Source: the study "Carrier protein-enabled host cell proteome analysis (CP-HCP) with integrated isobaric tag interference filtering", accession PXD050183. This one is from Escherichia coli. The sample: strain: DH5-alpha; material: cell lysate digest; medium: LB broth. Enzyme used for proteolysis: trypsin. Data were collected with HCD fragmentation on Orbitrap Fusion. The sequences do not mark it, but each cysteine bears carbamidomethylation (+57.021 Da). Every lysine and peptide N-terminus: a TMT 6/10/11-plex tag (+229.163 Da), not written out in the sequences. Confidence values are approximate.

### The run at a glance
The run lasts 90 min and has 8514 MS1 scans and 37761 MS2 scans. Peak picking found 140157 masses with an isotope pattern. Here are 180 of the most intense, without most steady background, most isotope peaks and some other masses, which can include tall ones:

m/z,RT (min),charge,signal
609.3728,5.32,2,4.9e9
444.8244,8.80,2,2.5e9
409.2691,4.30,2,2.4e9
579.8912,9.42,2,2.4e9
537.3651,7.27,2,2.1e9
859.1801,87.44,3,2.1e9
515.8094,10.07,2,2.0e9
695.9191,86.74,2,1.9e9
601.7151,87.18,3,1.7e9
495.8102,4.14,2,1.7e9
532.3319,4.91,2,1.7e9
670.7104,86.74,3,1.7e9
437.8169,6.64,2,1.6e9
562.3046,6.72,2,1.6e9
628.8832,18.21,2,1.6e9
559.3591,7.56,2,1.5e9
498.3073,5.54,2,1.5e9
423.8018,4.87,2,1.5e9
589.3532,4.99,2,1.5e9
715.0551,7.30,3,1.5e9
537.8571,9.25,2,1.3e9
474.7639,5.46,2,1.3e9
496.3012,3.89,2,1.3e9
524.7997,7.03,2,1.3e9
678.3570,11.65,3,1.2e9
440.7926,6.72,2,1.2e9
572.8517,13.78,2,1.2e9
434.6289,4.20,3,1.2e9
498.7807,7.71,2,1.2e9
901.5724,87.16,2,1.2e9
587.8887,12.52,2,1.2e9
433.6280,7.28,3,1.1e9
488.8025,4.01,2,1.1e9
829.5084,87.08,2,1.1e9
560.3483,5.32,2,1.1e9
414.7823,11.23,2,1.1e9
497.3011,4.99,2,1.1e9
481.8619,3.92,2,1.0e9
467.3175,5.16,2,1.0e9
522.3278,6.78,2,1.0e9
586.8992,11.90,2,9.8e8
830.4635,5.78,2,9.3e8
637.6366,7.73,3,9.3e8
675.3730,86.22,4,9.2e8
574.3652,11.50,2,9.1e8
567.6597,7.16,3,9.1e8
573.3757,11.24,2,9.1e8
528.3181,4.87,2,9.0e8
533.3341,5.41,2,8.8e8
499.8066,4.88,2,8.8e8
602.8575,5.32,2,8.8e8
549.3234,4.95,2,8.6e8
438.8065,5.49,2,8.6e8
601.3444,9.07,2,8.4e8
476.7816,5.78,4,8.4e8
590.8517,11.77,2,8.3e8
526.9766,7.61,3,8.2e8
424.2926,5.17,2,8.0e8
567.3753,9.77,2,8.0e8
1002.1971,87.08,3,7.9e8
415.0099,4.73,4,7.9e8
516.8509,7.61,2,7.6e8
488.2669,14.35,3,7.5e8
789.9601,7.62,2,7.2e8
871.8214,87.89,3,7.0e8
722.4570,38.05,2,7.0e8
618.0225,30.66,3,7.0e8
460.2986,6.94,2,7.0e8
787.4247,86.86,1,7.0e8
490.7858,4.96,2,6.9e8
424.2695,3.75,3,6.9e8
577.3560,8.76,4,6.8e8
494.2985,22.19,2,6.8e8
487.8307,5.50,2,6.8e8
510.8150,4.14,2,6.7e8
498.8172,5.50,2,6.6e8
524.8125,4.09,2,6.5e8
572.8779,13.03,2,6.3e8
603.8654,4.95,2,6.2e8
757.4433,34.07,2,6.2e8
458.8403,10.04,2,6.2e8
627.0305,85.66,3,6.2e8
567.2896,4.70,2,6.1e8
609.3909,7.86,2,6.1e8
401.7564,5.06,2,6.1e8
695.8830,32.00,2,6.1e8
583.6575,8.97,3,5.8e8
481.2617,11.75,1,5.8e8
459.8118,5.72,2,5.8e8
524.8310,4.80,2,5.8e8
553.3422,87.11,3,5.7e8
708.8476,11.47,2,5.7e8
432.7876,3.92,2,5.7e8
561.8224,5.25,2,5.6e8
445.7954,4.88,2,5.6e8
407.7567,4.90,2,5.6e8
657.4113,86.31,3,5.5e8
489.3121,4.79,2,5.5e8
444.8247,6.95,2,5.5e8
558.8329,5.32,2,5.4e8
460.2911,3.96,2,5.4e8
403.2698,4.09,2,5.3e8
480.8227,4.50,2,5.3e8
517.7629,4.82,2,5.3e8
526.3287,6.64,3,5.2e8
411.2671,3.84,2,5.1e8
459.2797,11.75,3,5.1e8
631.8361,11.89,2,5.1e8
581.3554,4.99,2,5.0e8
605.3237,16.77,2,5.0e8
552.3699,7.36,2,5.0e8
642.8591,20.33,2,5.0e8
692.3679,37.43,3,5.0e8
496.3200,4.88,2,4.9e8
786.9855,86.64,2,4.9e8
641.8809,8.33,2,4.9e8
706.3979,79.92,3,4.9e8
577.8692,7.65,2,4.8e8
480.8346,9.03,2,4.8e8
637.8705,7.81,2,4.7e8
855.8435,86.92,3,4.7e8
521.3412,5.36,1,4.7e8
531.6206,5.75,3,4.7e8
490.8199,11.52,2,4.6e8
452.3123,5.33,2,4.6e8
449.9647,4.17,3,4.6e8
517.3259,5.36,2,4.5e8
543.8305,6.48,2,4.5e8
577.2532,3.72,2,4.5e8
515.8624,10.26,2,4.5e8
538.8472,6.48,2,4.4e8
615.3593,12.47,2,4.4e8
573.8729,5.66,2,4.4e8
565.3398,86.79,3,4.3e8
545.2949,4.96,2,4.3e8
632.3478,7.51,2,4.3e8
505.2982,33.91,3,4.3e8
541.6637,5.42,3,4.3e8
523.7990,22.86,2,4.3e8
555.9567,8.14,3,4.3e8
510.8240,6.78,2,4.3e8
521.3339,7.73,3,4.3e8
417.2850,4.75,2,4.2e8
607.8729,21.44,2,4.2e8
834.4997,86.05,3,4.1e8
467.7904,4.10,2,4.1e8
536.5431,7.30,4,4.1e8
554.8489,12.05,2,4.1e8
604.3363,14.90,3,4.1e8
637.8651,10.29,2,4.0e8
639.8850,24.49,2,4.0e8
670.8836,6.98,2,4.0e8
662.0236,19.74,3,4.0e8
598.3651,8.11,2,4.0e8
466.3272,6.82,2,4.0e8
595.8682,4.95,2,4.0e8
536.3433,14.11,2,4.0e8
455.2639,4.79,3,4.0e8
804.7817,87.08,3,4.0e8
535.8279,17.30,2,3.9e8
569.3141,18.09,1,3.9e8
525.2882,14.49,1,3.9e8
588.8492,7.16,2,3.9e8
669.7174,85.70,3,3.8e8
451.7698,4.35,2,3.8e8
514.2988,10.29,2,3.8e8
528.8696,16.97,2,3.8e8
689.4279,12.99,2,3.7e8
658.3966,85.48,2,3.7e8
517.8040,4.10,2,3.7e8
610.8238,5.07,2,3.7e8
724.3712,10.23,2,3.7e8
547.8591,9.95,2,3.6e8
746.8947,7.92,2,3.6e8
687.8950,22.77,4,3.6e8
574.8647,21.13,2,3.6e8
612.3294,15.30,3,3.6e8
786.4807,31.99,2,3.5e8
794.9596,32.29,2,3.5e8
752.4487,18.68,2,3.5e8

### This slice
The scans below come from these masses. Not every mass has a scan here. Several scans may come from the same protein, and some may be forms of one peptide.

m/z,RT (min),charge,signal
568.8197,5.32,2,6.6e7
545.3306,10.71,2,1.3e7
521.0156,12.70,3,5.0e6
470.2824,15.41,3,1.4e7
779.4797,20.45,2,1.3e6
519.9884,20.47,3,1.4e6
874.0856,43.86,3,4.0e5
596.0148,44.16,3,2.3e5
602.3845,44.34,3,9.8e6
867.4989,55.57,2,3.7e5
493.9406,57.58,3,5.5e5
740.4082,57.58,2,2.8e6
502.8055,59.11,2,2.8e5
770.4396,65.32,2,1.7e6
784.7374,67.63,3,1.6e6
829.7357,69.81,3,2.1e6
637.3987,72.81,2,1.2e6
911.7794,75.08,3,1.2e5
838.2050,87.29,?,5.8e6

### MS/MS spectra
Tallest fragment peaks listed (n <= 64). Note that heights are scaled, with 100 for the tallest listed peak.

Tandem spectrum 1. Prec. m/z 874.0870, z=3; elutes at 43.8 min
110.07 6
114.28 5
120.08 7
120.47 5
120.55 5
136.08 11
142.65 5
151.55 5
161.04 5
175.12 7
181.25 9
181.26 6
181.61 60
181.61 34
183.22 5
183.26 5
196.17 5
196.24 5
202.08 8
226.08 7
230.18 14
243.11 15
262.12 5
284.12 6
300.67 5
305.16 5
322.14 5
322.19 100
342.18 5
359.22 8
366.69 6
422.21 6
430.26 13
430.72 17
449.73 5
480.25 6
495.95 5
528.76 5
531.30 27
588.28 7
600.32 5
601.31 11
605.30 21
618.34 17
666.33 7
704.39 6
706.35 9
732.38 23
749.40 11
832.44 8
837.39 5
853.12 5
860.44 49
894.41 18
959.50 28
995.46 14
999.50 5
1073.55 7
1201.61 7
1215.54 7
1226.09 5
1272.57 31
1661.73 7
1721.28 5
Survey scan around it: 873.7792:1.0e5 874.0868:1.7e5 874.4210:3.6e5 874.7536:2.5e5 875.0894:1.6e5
Ranked matches: {"EATSNQVNQFGGYTGMTPADFR": "confident"}
From: D-tagatose-1,6-bisphosphate aldolase subunit GatZ (gatZ, P0C8J8)
Fragment annotation:
| m/z | ion |
|---|---|
| 175.12 | y1 |
| 322.19 | y2 |
| 605.30 | y5 |
| 706.35 | y6 |
| 837.39 | y7 |
| 894.41 | y8 |
| 995.46 | y9 |
| 1215.54 | y11 |
| 1272.57 | y12 |
| 1661.73 | y15 |
| 359.22 | b1 |
| 430.26 | b2 |
| 531.30 | b3 |
| 618.34 | b4 |
| 732.38 | b5 |
| 860.44 | b6 |
| 959.50 | b7 |
| 1073.55 | b8 |
| 1201.61 | b9 |
| 305.16 | y2-NH3 |
| 588.28 | y5-NH3 |
| 600.32 | b4-H2O |
| 202.08 | int. SN |
| 243.11 | int. NQ |
| 262.12 | int. FGG |
| 284.12 | int. PAD |
| 322.14 | int. GYT |
| 342.18 | int. NQV |
| 120.08 | Imm-F |
| 136.08 | Imm-Y |

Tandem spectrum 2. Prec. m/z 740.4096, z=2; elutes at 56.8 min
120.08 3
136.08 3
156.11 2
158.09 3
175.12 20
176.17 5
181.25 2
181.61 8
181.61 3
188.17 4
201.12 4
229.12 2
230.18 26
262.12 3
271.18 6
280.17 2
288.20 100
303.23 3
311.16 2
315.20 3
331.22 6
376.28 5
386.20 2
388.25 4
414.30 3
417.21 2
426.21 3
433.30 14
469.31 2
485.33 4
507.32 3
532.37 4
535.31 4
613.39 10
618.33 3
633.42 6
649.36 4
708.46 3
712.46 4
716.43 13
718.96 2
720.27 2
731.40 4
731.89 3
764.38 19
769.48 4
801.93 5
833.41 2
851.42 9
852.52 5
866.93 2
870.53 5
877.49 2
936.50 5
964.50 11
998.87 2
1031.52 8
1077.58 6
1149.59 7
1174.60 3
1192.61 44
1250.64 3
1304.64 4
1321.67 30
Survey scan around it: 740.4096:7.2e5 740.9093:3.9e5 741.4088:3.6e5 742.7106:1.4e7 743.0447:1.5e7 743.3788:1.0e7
Ranked matches: {"TGFNDSLLDIR": "confident"}
From: D-tagatose-1,6-bisphosphate aldolase subunit GatZ (gatZ, P0C8J8)
Fragment annotation:
| m/z | ion |
|---|---|
| 175.12 | y1 |
| 288.20 | y2 |
| 315.20 | y5++ |
| 716.43 | y6 |
| 1149.59 | y10 |
| 331.22 | b1 |
| 388.25 | b2 |
| 535.31 | b3 |
| 649.36 | b4 |
| 764.38 | b5 |
| 851.42 | b6 |
| 964.50 | b7 |
| 1077.58 | b8 |
| 1192.61 | b9 |
| 158.09 | y1-NH3 |
| 271.18 | y2-NH3 |
| 386.20 | y3-NH3 |
| 833.41 | b6-H2O |
| 1174.60 | b9-H2O |
| 303.23 | a1 |
| 507.32 | a3 |
| 936.50 | a7 |
| 731.40 | precursor-H2O++ |
| 731.89 | precursor-NH3++ |
| 201.12 | int. SL |
| 229.12 | int. LD |
| 262.12 | int. FN |
| 120.08 | Imm-F |

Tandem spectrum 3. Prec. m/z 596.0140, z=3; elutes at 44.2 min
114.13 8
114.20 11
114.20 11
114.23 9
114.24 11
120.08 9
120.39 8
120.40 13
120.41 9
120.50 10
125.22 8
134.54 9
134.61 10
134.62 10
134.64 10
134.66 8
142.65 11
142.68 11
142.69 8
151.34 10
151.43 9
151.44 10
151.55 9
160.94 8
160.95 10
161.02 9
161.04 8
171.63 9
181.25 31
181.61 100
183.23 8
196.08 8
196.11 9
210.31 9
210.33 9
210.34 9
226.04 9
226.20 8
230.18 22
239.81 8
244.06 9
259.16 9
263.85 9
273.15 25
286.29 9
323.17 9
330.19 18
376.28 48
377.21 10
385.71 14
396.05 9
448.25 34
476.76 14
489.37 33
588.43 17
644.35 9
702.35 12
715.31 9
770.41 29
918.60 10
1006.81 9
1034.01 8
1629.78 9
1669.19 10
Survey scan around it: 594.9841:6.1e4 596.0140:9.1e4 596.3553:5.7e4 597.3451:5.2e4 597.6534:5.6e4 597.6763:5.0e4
Ranked matches: unassigned

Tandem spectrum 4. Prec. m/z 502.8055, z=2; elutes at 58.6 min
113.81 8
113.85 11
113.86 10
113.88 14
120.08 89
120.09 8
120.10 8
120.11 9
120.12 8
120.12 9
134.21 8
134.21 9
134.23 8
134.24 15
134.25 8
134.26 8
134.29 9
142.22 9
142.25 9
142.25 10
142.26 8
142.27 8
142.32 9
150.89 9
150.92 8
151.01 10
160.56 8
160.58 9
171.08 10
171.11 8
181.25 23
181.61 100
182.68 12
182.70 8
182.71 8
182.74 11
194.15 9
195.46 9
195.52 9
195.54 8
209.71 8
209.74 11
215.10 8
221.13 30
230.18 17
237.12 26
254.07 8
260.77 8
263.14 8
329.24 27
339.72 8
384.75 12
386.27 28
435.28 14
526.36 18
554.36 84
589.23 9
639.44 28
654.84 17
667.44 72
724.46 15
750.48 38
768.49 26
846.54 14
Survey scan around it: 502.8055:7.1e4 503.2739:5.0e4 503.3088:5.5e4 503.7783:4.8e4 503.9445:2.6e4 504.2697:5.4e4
Ranked matches: {"VGPALTFA": "fairly confident"}
From: D-tagatose-1,6-bisphosphate aldolase subunit GatZ (gatZ, P0C8J8) (or a close relative)
Fragment annotation:
| m/z | ion |
|---|---|
| 237.12 | y2 |
| 329.24 | b1 |
| 386.27 | b2 |
| 554.36 | b4 |
| 667.44 | b5 |
| 768.49 | b6 |
| 750.48 | b6-H2O |
| 526.36 | a4 |
| 639.44 | a5 |
| 120.08 | Imm-F |

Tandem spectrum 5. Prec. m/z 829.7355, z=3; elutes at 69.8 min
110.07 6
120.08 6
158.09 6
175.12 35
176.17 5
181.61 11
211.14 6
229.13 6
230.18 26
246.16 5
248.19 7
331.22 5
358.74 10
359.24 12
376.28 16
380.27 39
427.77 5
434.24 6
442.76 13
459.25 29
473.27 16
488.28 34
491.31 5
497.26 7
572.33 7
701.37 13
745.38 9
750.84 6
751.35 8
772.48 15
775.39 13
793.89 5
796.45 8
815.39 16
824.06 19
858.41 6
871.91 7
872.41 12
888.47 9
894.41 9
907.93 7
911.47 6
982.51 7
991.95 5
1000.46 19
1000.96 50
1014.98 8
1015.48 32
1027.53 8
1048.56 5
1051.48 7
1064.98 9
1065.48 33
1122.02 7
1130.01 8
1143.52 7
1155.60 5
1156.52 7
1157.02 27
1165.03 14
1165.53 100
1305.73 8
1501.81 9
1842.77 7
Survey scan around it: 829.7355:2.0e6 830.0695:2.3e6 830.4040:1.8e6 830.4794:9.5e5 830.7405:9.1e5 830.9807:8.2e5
Ranked matches: no confident match

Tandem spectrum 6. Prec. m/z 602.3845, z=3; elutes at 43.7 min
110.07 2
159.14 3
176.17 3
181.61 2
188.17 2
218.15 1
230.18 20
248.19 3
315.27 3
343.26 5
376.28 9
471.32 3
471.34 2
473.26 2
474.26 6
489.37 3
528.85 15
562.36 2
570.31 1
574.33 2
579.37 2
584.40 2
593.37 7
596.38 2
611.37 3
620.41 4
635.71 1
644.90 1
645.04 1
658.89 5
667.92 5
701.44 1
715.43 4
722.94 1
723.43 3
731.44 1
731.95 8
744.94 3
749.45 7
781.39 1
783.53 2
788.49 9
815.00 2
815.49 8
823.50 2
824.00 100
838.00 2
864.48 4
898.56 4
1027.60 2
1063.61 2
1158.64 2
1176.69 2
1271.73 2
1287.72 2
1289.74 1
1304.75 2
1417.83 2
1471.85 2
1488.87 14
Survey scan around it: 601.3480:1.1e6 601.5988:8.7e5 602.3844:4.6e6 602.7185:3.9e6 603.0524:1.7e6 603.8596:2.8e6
Ranked matches: {"LQLKDEMLK": "confident"}
From: Uncharacterized protein YdcH (ydcH, P0ACW6)
Fragment annotation:
| m/z | ion |
|---|---|
| 376.28 | y1 |
| 489.37 | y2 |
| 620.41 | y3 |
| 749.45 | y4 |
| 864.48 | y5 |
| 611.37 | y6++ |
| 667.92 | y7++ |
| 731.95 | y8++ |
| 343.26 | b1 |
| 471.32 | b2 |
| 584.40 | b3 |
| 471.34 | b4++ |
| 528.85 | b5++ |
| 593.37 | b6++ |
| 658.89 | b7++ |
| 715.43 | b8++ |
| 731.44 | y4-H2O |
| 722.94 | y8-H2O++ |
| 723.43 | y8-NH3++ |
| 315.27 | a1 |
| 596.38 | precursor-H2O+++ |

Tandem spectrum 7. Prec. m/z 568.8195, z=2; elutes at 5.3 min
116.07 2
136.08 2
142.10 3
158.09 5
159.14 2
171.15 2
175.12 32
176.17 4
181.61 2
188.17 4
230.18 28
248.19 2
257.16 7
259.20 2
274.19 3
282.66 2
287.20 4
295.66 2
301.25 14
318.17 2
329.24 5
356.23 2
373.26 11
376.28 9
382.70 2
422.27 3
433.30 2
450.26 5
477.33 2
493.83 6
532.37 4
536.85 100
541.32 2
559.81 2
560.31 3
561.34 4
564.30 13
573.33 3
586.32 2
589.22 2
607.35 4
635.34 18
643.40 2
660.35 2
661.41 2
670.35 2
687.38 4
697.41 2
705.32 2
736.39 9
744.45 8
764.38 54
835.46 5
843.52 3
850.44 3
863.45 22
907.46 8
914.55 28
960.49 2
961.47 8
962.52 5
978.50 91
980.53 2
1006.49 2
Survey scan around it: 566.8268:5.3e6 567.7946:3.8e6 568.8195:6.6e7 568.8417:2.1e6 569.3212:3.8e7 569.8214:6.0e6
Ranked matches: {"GYNAEVVR": "confident"}
From: Uncharacterized protein YdcH (ydcH, P0ACW6)
Fragment annotation:
| m/z | ion |
|---|---|
| 175.12 | y1 |
| 274.19 | y2 |
| 373.26 | y3 |
| 573.33 | y5 |
| 687.38 | y6 |
| 850.44 | y7 |
| 450.26 | b2 |
| 564.30 | b3 |
| 635.34 | b4 |
| 764.38 | b5 |
| 863.45 | b6 |
| 962.52 | b7 |
| 158.09 | y1-NH3 |
| 257.16 | y2-NH3 |
| 356.23 | y3-NH3 |
| 670.35 | y6-NH3 |
| 422.27 | a2 |
| 607.35 | a4 |
| 736.39 | a5 |
| 835.46 | a6 |
| 559.81 | precursor-H2O++ |
| 560.31 | precursor-NH3++ |
| 136.08 | Imm-Y |

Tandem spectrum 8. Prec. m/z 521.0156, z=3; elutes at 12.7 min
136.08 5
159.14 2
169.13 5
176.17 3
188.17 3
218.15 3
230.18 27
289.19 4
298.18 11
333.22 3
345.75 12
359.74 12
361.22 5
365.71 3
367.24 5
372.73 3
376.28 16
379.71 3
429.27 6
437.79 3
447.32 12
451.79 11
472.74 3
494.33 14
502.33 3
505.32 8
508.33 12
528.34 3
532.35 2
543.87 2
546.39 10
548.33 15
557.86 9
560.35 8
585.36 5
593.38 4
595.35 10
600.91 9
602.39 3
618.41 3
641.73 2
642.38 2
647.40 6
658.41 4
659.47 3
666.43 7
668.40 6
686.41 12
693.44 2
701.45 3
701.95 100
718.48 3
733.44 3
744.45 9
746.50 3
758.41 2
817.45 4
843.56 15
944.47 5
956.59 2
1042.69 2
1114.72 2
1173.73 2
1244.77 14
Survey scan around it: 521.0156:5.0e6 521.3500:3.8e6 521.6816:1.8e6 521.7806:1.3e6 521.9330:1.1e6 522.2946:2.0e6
Ranked matches: {"MKPSIVAK": "confident"}
From: Peptide chain release factor 1 (prfA, P0A7I2)
Fragment annotation:
| m/z | ion |
|---|---|
| 376.28 | y1 |
| 447.32 | y2 |
| 546.39 | y3 |
| 659.47 | y4 |
| 746.50 | y5 |
| 843.56 | y6 |
| 600.91 | y7++ |
| 361.22 | b1 |
| 718.48 | b2 |
| 359.74 | b2++ |
| 451.79 | b4++ |
| 508.33 | b5++ |
| 1114.72 | b6 |
| 557.86 | b6++ |
| 593.38 | b7++ |
| 701.45 | b2-NH3 |
| 333.22 | a1 |

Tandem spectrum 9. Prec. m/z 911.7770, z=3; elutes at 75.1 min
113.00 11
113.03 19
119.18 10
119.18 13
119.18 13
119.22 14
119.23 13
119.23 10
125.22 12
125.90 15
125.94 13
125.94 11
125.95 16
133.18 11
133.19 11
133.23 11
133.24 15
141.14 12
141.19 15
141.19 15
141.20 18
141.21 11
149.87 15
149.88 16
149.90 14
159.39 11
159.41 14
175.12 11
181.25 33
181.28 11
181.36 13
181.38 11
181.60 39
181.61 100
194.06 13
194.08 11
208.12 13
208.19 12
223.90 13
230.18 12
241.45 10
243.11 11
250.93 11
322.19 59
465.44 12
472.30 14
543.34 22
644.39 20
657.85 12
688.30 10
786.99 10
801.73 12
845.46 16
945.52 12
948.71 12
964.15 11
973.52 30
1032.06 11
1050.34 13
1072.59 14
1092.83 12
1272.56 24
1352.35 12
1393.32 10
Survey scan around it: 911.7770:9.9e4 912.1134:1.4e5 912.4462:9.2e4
Relative to scan 1, the neutral mass is about 113.07 Da heavier. Shared peaks include scan 1's y1, y2 and y12. Shifted by that mass: scan 1's b5 to 845.46 (b6 here), b6 to 973.52 (b7 here), b7 to 1072.59 (b8 here).
Ranked matches: {"IEATSNQVNQFGGYTGMTPADFR": "fairly confident"}
From: D-tagatose-1,6-bisphosphate aldolase subunit GatZ (gatZ, P0C8J8)
Fragment annotation:
| m/z | ion |
|---|---|
| 175.12 | y1 |
| 322.19 | y2 |
| 1272.56 | y12 |
| 472.30 | b2 |
| 543.34 | b3 |
| 644.39 | b4 |
| 845.46 | b6 |
| 973.52 | b7 |
| 1072.59 | b8 |
| 945.52 | a7 |

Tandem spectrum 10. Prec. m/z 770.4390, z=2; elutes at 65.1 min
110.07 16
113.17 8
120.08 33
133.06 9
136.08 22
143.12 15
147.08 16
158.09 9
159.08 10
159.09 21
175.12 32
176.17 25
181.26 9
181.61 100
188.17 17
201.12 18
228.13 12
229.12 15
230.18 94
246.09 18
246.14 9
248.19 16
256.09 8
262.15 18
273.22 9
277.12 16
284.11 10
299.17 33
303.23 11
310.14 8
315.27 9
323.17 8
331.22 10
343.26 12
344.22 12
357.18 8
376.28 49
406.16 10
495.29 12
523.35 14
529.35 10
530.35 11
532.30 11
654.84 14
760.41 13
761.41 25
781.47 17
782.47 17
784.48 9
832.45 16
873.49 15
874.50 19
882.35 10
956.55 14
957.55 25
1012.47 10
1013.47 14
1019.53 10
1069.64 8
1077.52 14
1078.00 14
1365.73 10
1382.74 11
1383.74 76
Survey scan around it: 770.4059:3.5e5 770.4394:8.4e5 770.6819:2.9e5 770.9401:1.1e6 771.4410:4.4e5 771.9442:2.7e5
Ranked matches: {"TGGSLDAWFK": "confident"}
From: Guanine/hypoxanthine permease GhxP (ghxP, P0AF53)
Fragment annotation:
| m/z | ion |
|---|---|
| 376.28 | y1 |
| 523.35 | y2 |
| 331.22 | b1 |
| 532.30 | b4 |
| 760.41 | b6 |
| 303.23 | a1 |
| 120.08 | Imm-F |
| 159.09 | Imm-W |

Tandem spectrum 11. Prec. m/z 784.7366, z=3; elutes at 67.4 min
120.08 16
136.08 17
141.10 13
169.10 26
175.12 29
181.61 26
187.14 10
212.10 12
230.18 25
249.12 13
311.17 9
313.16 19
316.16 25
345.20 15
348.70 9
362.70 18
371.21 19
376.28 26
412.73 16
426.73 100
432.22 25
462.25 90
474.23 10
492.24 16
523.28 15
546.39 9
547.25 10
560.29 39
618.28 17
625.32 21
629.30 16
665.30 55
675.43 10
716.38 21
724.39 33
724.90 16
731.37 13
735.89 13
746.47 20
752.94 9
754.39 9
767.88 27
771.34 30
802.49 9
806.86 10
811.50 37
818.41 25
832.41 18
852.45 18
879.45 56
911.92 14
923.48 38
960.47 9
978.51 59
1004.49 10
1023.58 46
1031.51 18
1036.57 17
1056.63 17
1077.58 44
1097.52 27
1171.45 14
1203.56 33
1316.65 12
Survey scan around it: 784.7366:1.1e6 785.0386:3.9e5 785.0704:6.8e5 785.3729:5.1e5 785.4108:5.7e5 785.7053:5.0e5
Ranked matches: {"HEEVQALLGDAQTIADQER": "fairly confident"}
From: Peptide chain release factor 1 (prfA, P0A7I2)
Fragment annotation:
| m/z | ion |
|---|---|
| 175.12 | y1 |
| 432.22 | y3 |
| 547.25 | y4 |
| 618.28 | y5 |
| 731.37 | y6 |
| 832.41 | y7 |
| 960.47 | y8 |
| 1031.51 | y9 |
| 1203.56 | y11 |
| 1316.65 | y12 |
| 625.32 | b3 |
| 313.16 | b3++ |
| 724.39 | b4 |
| 362.70 | b4++ |
| 852.45 | b5 |
| 426.73 | b5++ |
| 923.48 | b6 |
| 462.25 | b6++ |
| 1036.57 | b7 |

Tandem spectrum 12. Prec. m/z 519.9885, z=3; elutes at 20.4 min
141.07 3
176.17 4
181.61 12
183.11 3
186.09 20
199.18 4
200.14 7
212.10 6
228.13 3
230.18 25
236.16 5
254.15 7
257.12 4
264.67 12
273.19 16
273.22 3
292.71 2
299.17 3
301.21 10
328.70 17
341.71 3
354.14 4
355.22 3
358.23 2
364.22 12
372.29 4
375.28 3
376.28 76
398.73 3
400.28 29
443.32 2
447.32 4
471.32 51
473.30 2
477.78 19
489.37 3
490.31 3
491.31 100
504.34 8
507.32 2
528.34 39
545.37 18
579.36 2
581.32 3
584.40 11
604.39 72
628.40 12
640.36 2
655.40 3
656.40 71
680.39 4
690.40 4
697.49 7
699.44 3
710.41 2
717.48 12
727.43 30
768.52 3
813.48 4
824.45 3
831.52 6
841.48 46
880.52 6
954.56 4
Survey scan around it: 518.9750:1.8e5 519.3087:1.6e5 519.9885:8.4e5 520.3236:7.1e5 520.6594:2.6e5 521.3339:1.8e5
Ranked matches: {"AVAGQANLLDK": "confident"}
From: Guanine/hypoxanthine permease GhxP (ghxP, P0AF53) (or a close relative)
Fragment annotation:
| m/z | ion |
|---|---|
| 376.28 | y1 |
| 491.31 | y2 |
| 604.39 | y3 |
| 717.48 | y4 |
| 831.52 | y5 |
| 301.21 | b1 |
| 400.28 | b2 |
| 471.32 | b3 |
| 528.34 | b4 |
| 656.40 | b5 |
| 727.43 | b6 |
| 841.48 | b7 |
| 954.56 | b8 |
| 473.30 | y2-H2O |
| 710.41 | b6-NH3 |
| 824.45 | b7-NH3 |
| 273.22 | a1 |
| 372.29 | a2 |
| 443.32 | a3 |
| 628.40 | a5 |
| 699.44 | a6 |
| 813.48 | a7 |
| 186.09 | int. GQ |
| 200.14 | int. NL-CO |
| 228.13 | int. NL |
| 257.12 | int. AGQ |

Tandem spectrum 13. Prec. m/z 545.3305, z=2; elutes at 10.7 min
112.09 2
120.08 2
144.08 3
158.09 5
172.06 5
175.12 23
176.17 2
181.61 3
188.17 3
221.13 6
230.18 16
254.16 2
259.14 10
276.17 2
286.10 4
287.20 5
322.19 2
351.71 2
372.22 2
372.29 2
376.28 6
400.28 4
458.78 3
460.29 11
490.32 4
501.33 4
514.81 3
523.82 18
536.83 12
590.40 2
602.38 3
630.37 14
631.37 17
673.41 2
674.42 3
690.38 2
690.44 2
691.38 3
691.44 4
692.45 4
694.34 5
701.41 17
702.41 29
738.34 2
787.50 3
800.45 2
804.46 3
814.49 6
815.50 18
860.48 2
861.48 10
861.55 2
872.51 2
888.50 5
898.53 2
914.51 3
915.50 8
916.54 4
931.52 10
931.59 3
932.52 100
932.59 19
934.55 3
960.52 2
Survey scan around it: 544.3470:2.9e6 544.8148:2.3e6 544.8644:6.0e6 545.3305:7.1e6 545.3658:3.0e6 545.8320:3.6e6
Ranked matches: {"GLTEALTR": "confident"}
From: D-tagatose-1,6-bisphosphate aldolase subunit GatZ (gatZ, P0C8J8)
Fragment annotation:
| m/z | ion |
|---|---|
| 175.12 | y1 |
| 276.17 | y2 |
| 460.29 | y4 |
| 690.38 | y6 |
| 287.20 | b1 |
| 400.28 | b2 |
| 501.33 | b3 |
| 630.37 | b4 |
| 701.41 | b5 |
| 814.49 | b6 |
| 158.09 | y1-NH3 |
| 259.14 | y2-NH3 |
| 372.22 | y3-NH3 |
| 372.29 | a2 |
| 602.38 | a4 |
| 673.41 | a5 |
| 536.83 | precursor-NH3++ |
| 112.09 | Imm-R-NH3 |

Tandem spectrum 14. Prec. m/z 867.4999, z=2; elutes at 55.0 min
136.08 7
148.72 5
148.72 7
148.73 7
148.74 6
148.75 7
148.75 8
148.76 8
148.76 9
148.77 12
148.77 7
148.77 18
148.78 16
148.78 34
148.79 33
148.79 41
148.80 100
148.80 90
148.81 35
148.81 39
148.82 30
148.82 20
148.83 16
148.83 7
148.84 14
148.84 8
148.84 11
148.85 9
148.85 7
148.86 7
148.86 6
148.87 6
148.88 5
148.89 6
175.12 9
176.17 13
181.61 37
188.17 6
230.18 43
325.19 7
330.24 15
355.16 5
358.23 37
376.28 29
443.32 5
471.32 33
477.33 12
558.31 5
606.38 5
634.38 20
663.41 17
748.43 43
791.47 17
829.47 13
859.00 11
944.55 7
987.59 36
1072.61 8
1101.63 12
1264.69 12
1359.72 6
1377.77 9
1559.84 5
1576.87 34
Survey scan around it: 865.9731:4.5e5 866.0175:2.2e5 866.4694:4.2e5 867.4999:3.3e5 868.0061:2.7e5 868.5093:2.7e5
Ranked matches: unknown

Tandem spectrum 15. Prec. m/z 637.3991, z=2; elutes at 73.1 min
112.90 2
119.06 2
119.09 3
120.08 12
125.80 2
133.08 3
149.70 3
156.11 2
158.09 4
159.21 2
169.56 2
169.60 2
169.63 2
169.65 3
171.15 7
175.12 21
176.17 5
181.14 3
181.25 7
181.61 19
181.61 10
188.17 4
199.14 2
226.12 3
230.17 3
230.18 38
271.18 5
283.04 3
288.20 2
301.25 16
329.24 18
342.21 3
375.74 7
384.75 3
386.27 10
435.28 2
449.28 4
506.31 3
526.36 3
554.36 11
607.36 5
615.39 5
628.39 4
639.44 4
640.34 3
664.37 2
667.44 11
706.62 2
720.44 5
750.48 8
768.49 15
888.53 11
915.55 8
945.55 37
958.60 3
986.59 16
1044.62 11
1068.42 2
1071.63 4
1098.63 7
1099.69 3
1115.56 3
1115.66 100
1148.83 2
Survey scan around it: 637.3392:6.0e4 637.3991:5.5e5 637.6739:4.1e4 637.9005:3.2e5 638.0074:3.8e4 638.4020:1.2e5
Against scan 4, this peptide measures about 269.19 Da heavier. Shared peaks include scan 4's b1, b2, b4, b5 and b6. Shifted by that mass: scan 4's y2 to 506.31 (y4 here).
Ranked matches: {"VGPALTFALR": "confident"}
From: D-tagatose-1,6-bisphosphate aldolase subunit GatZ (gatZ, P0C8J8) (or a close relative)
Fragment annotation:
| m/z | ion |
|---|---|
| 175.12 | y1 |
| 288.20 | y2 |
| 506.31 | y4 |
| 607.36 | y5 |
| 720.44 | y6 |
| 888.53 | y8 |
| 945.55 | y9 |
| 329.24 | b1 |
| 386.27 | b2 |
| 554.36 | b4 |
| 667.44 | b5 |
| 768.49 | b6 |
| 915.55 | b7 |
| 986.59 | b8 |
| 1099.69 | b9 |
| 158.09 | y1-NH3 |
| 271.18 | y2-NH3 |
| 342.21 | y3-NH3 |
| 750.48 | b6-H2O |
| 301.25 | a1 |
| 526.36 | a4 |
| 639.44 | a5 |
| 958.60 | a8 |
| 628.39 | precursor-H2O++ |
| 226.12 | int. GPA |
| 120.08 | Imm-F |

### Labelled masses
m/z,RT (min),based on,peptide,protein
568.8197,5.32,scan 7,GYNAEVVR,ydcH
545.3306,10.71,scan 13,GLTEALTR,gatZ
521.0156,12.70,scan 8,MKPSIVAK,prfA
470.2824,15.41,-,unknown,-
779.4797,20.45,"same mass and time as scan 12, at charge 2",AVAGQANLLDK,ghxP (or a close relative)
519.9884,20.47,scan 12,AVAGQANLLDK,ghxP (or a close relative)
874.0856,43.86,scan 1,EATSNQVNQFGGYTGMTPADFR,gatZ
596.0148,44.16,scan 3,unknown,-
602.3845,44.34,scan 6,LQLKDEMLK,ydcH
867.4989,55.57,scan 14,unknown,-
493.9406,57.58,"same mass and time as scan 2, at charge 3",TGFNDSLLDIR,gatZ
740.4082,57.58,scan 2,TGFNDSLLDIR,gatZ
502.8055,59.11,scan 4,VGPALTFA,gatZ (or a close relative)
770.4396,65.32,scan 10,TGGSLDAWFK,ghxP
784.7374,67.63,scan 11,HEEVQALLGDAQTIADQER,prfA
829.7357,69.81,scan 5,unknown,-
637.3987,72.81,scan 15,VGPALTFALR,gatZ (or a close relative)
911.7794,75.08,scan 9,IEATSNQVNQFGGYTGMTPADFR,gatZ
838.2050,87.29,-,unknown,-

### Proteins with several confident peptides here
- Scans 1, 2, 4, 9, 13 and 15: 6 peptides of D-tagatose-1,6-bisphosphate aldolase subunit GatZ (gatZ, P0C8J8). These scans cover residues 43-65, 208-215, 280-289 and 332-342 of its 420 residues. 2 of the peptides could also come from a close relative.
- Scans 6 and 7: 2 peptides of Uncharacterized protein YdcH (ydcH, P0ACW6). These scans cover residues 43-50 and 56-64 of its 74 residues.
- Scans 8 and 11: 2 peptides of Peptide chain release factor 1 (prfA, P0A7I2). These scans cover residues 1-8 and 16-34 of its 360 residues.
- Scans 10 and 12: 2 peptides of Guanine/hypoxanthine permease GhxP (ghxP, P0AF53). These scans cover residues 8-17 and 278-288 of its 449 residues. 1 of the peptides could also come from a close relative.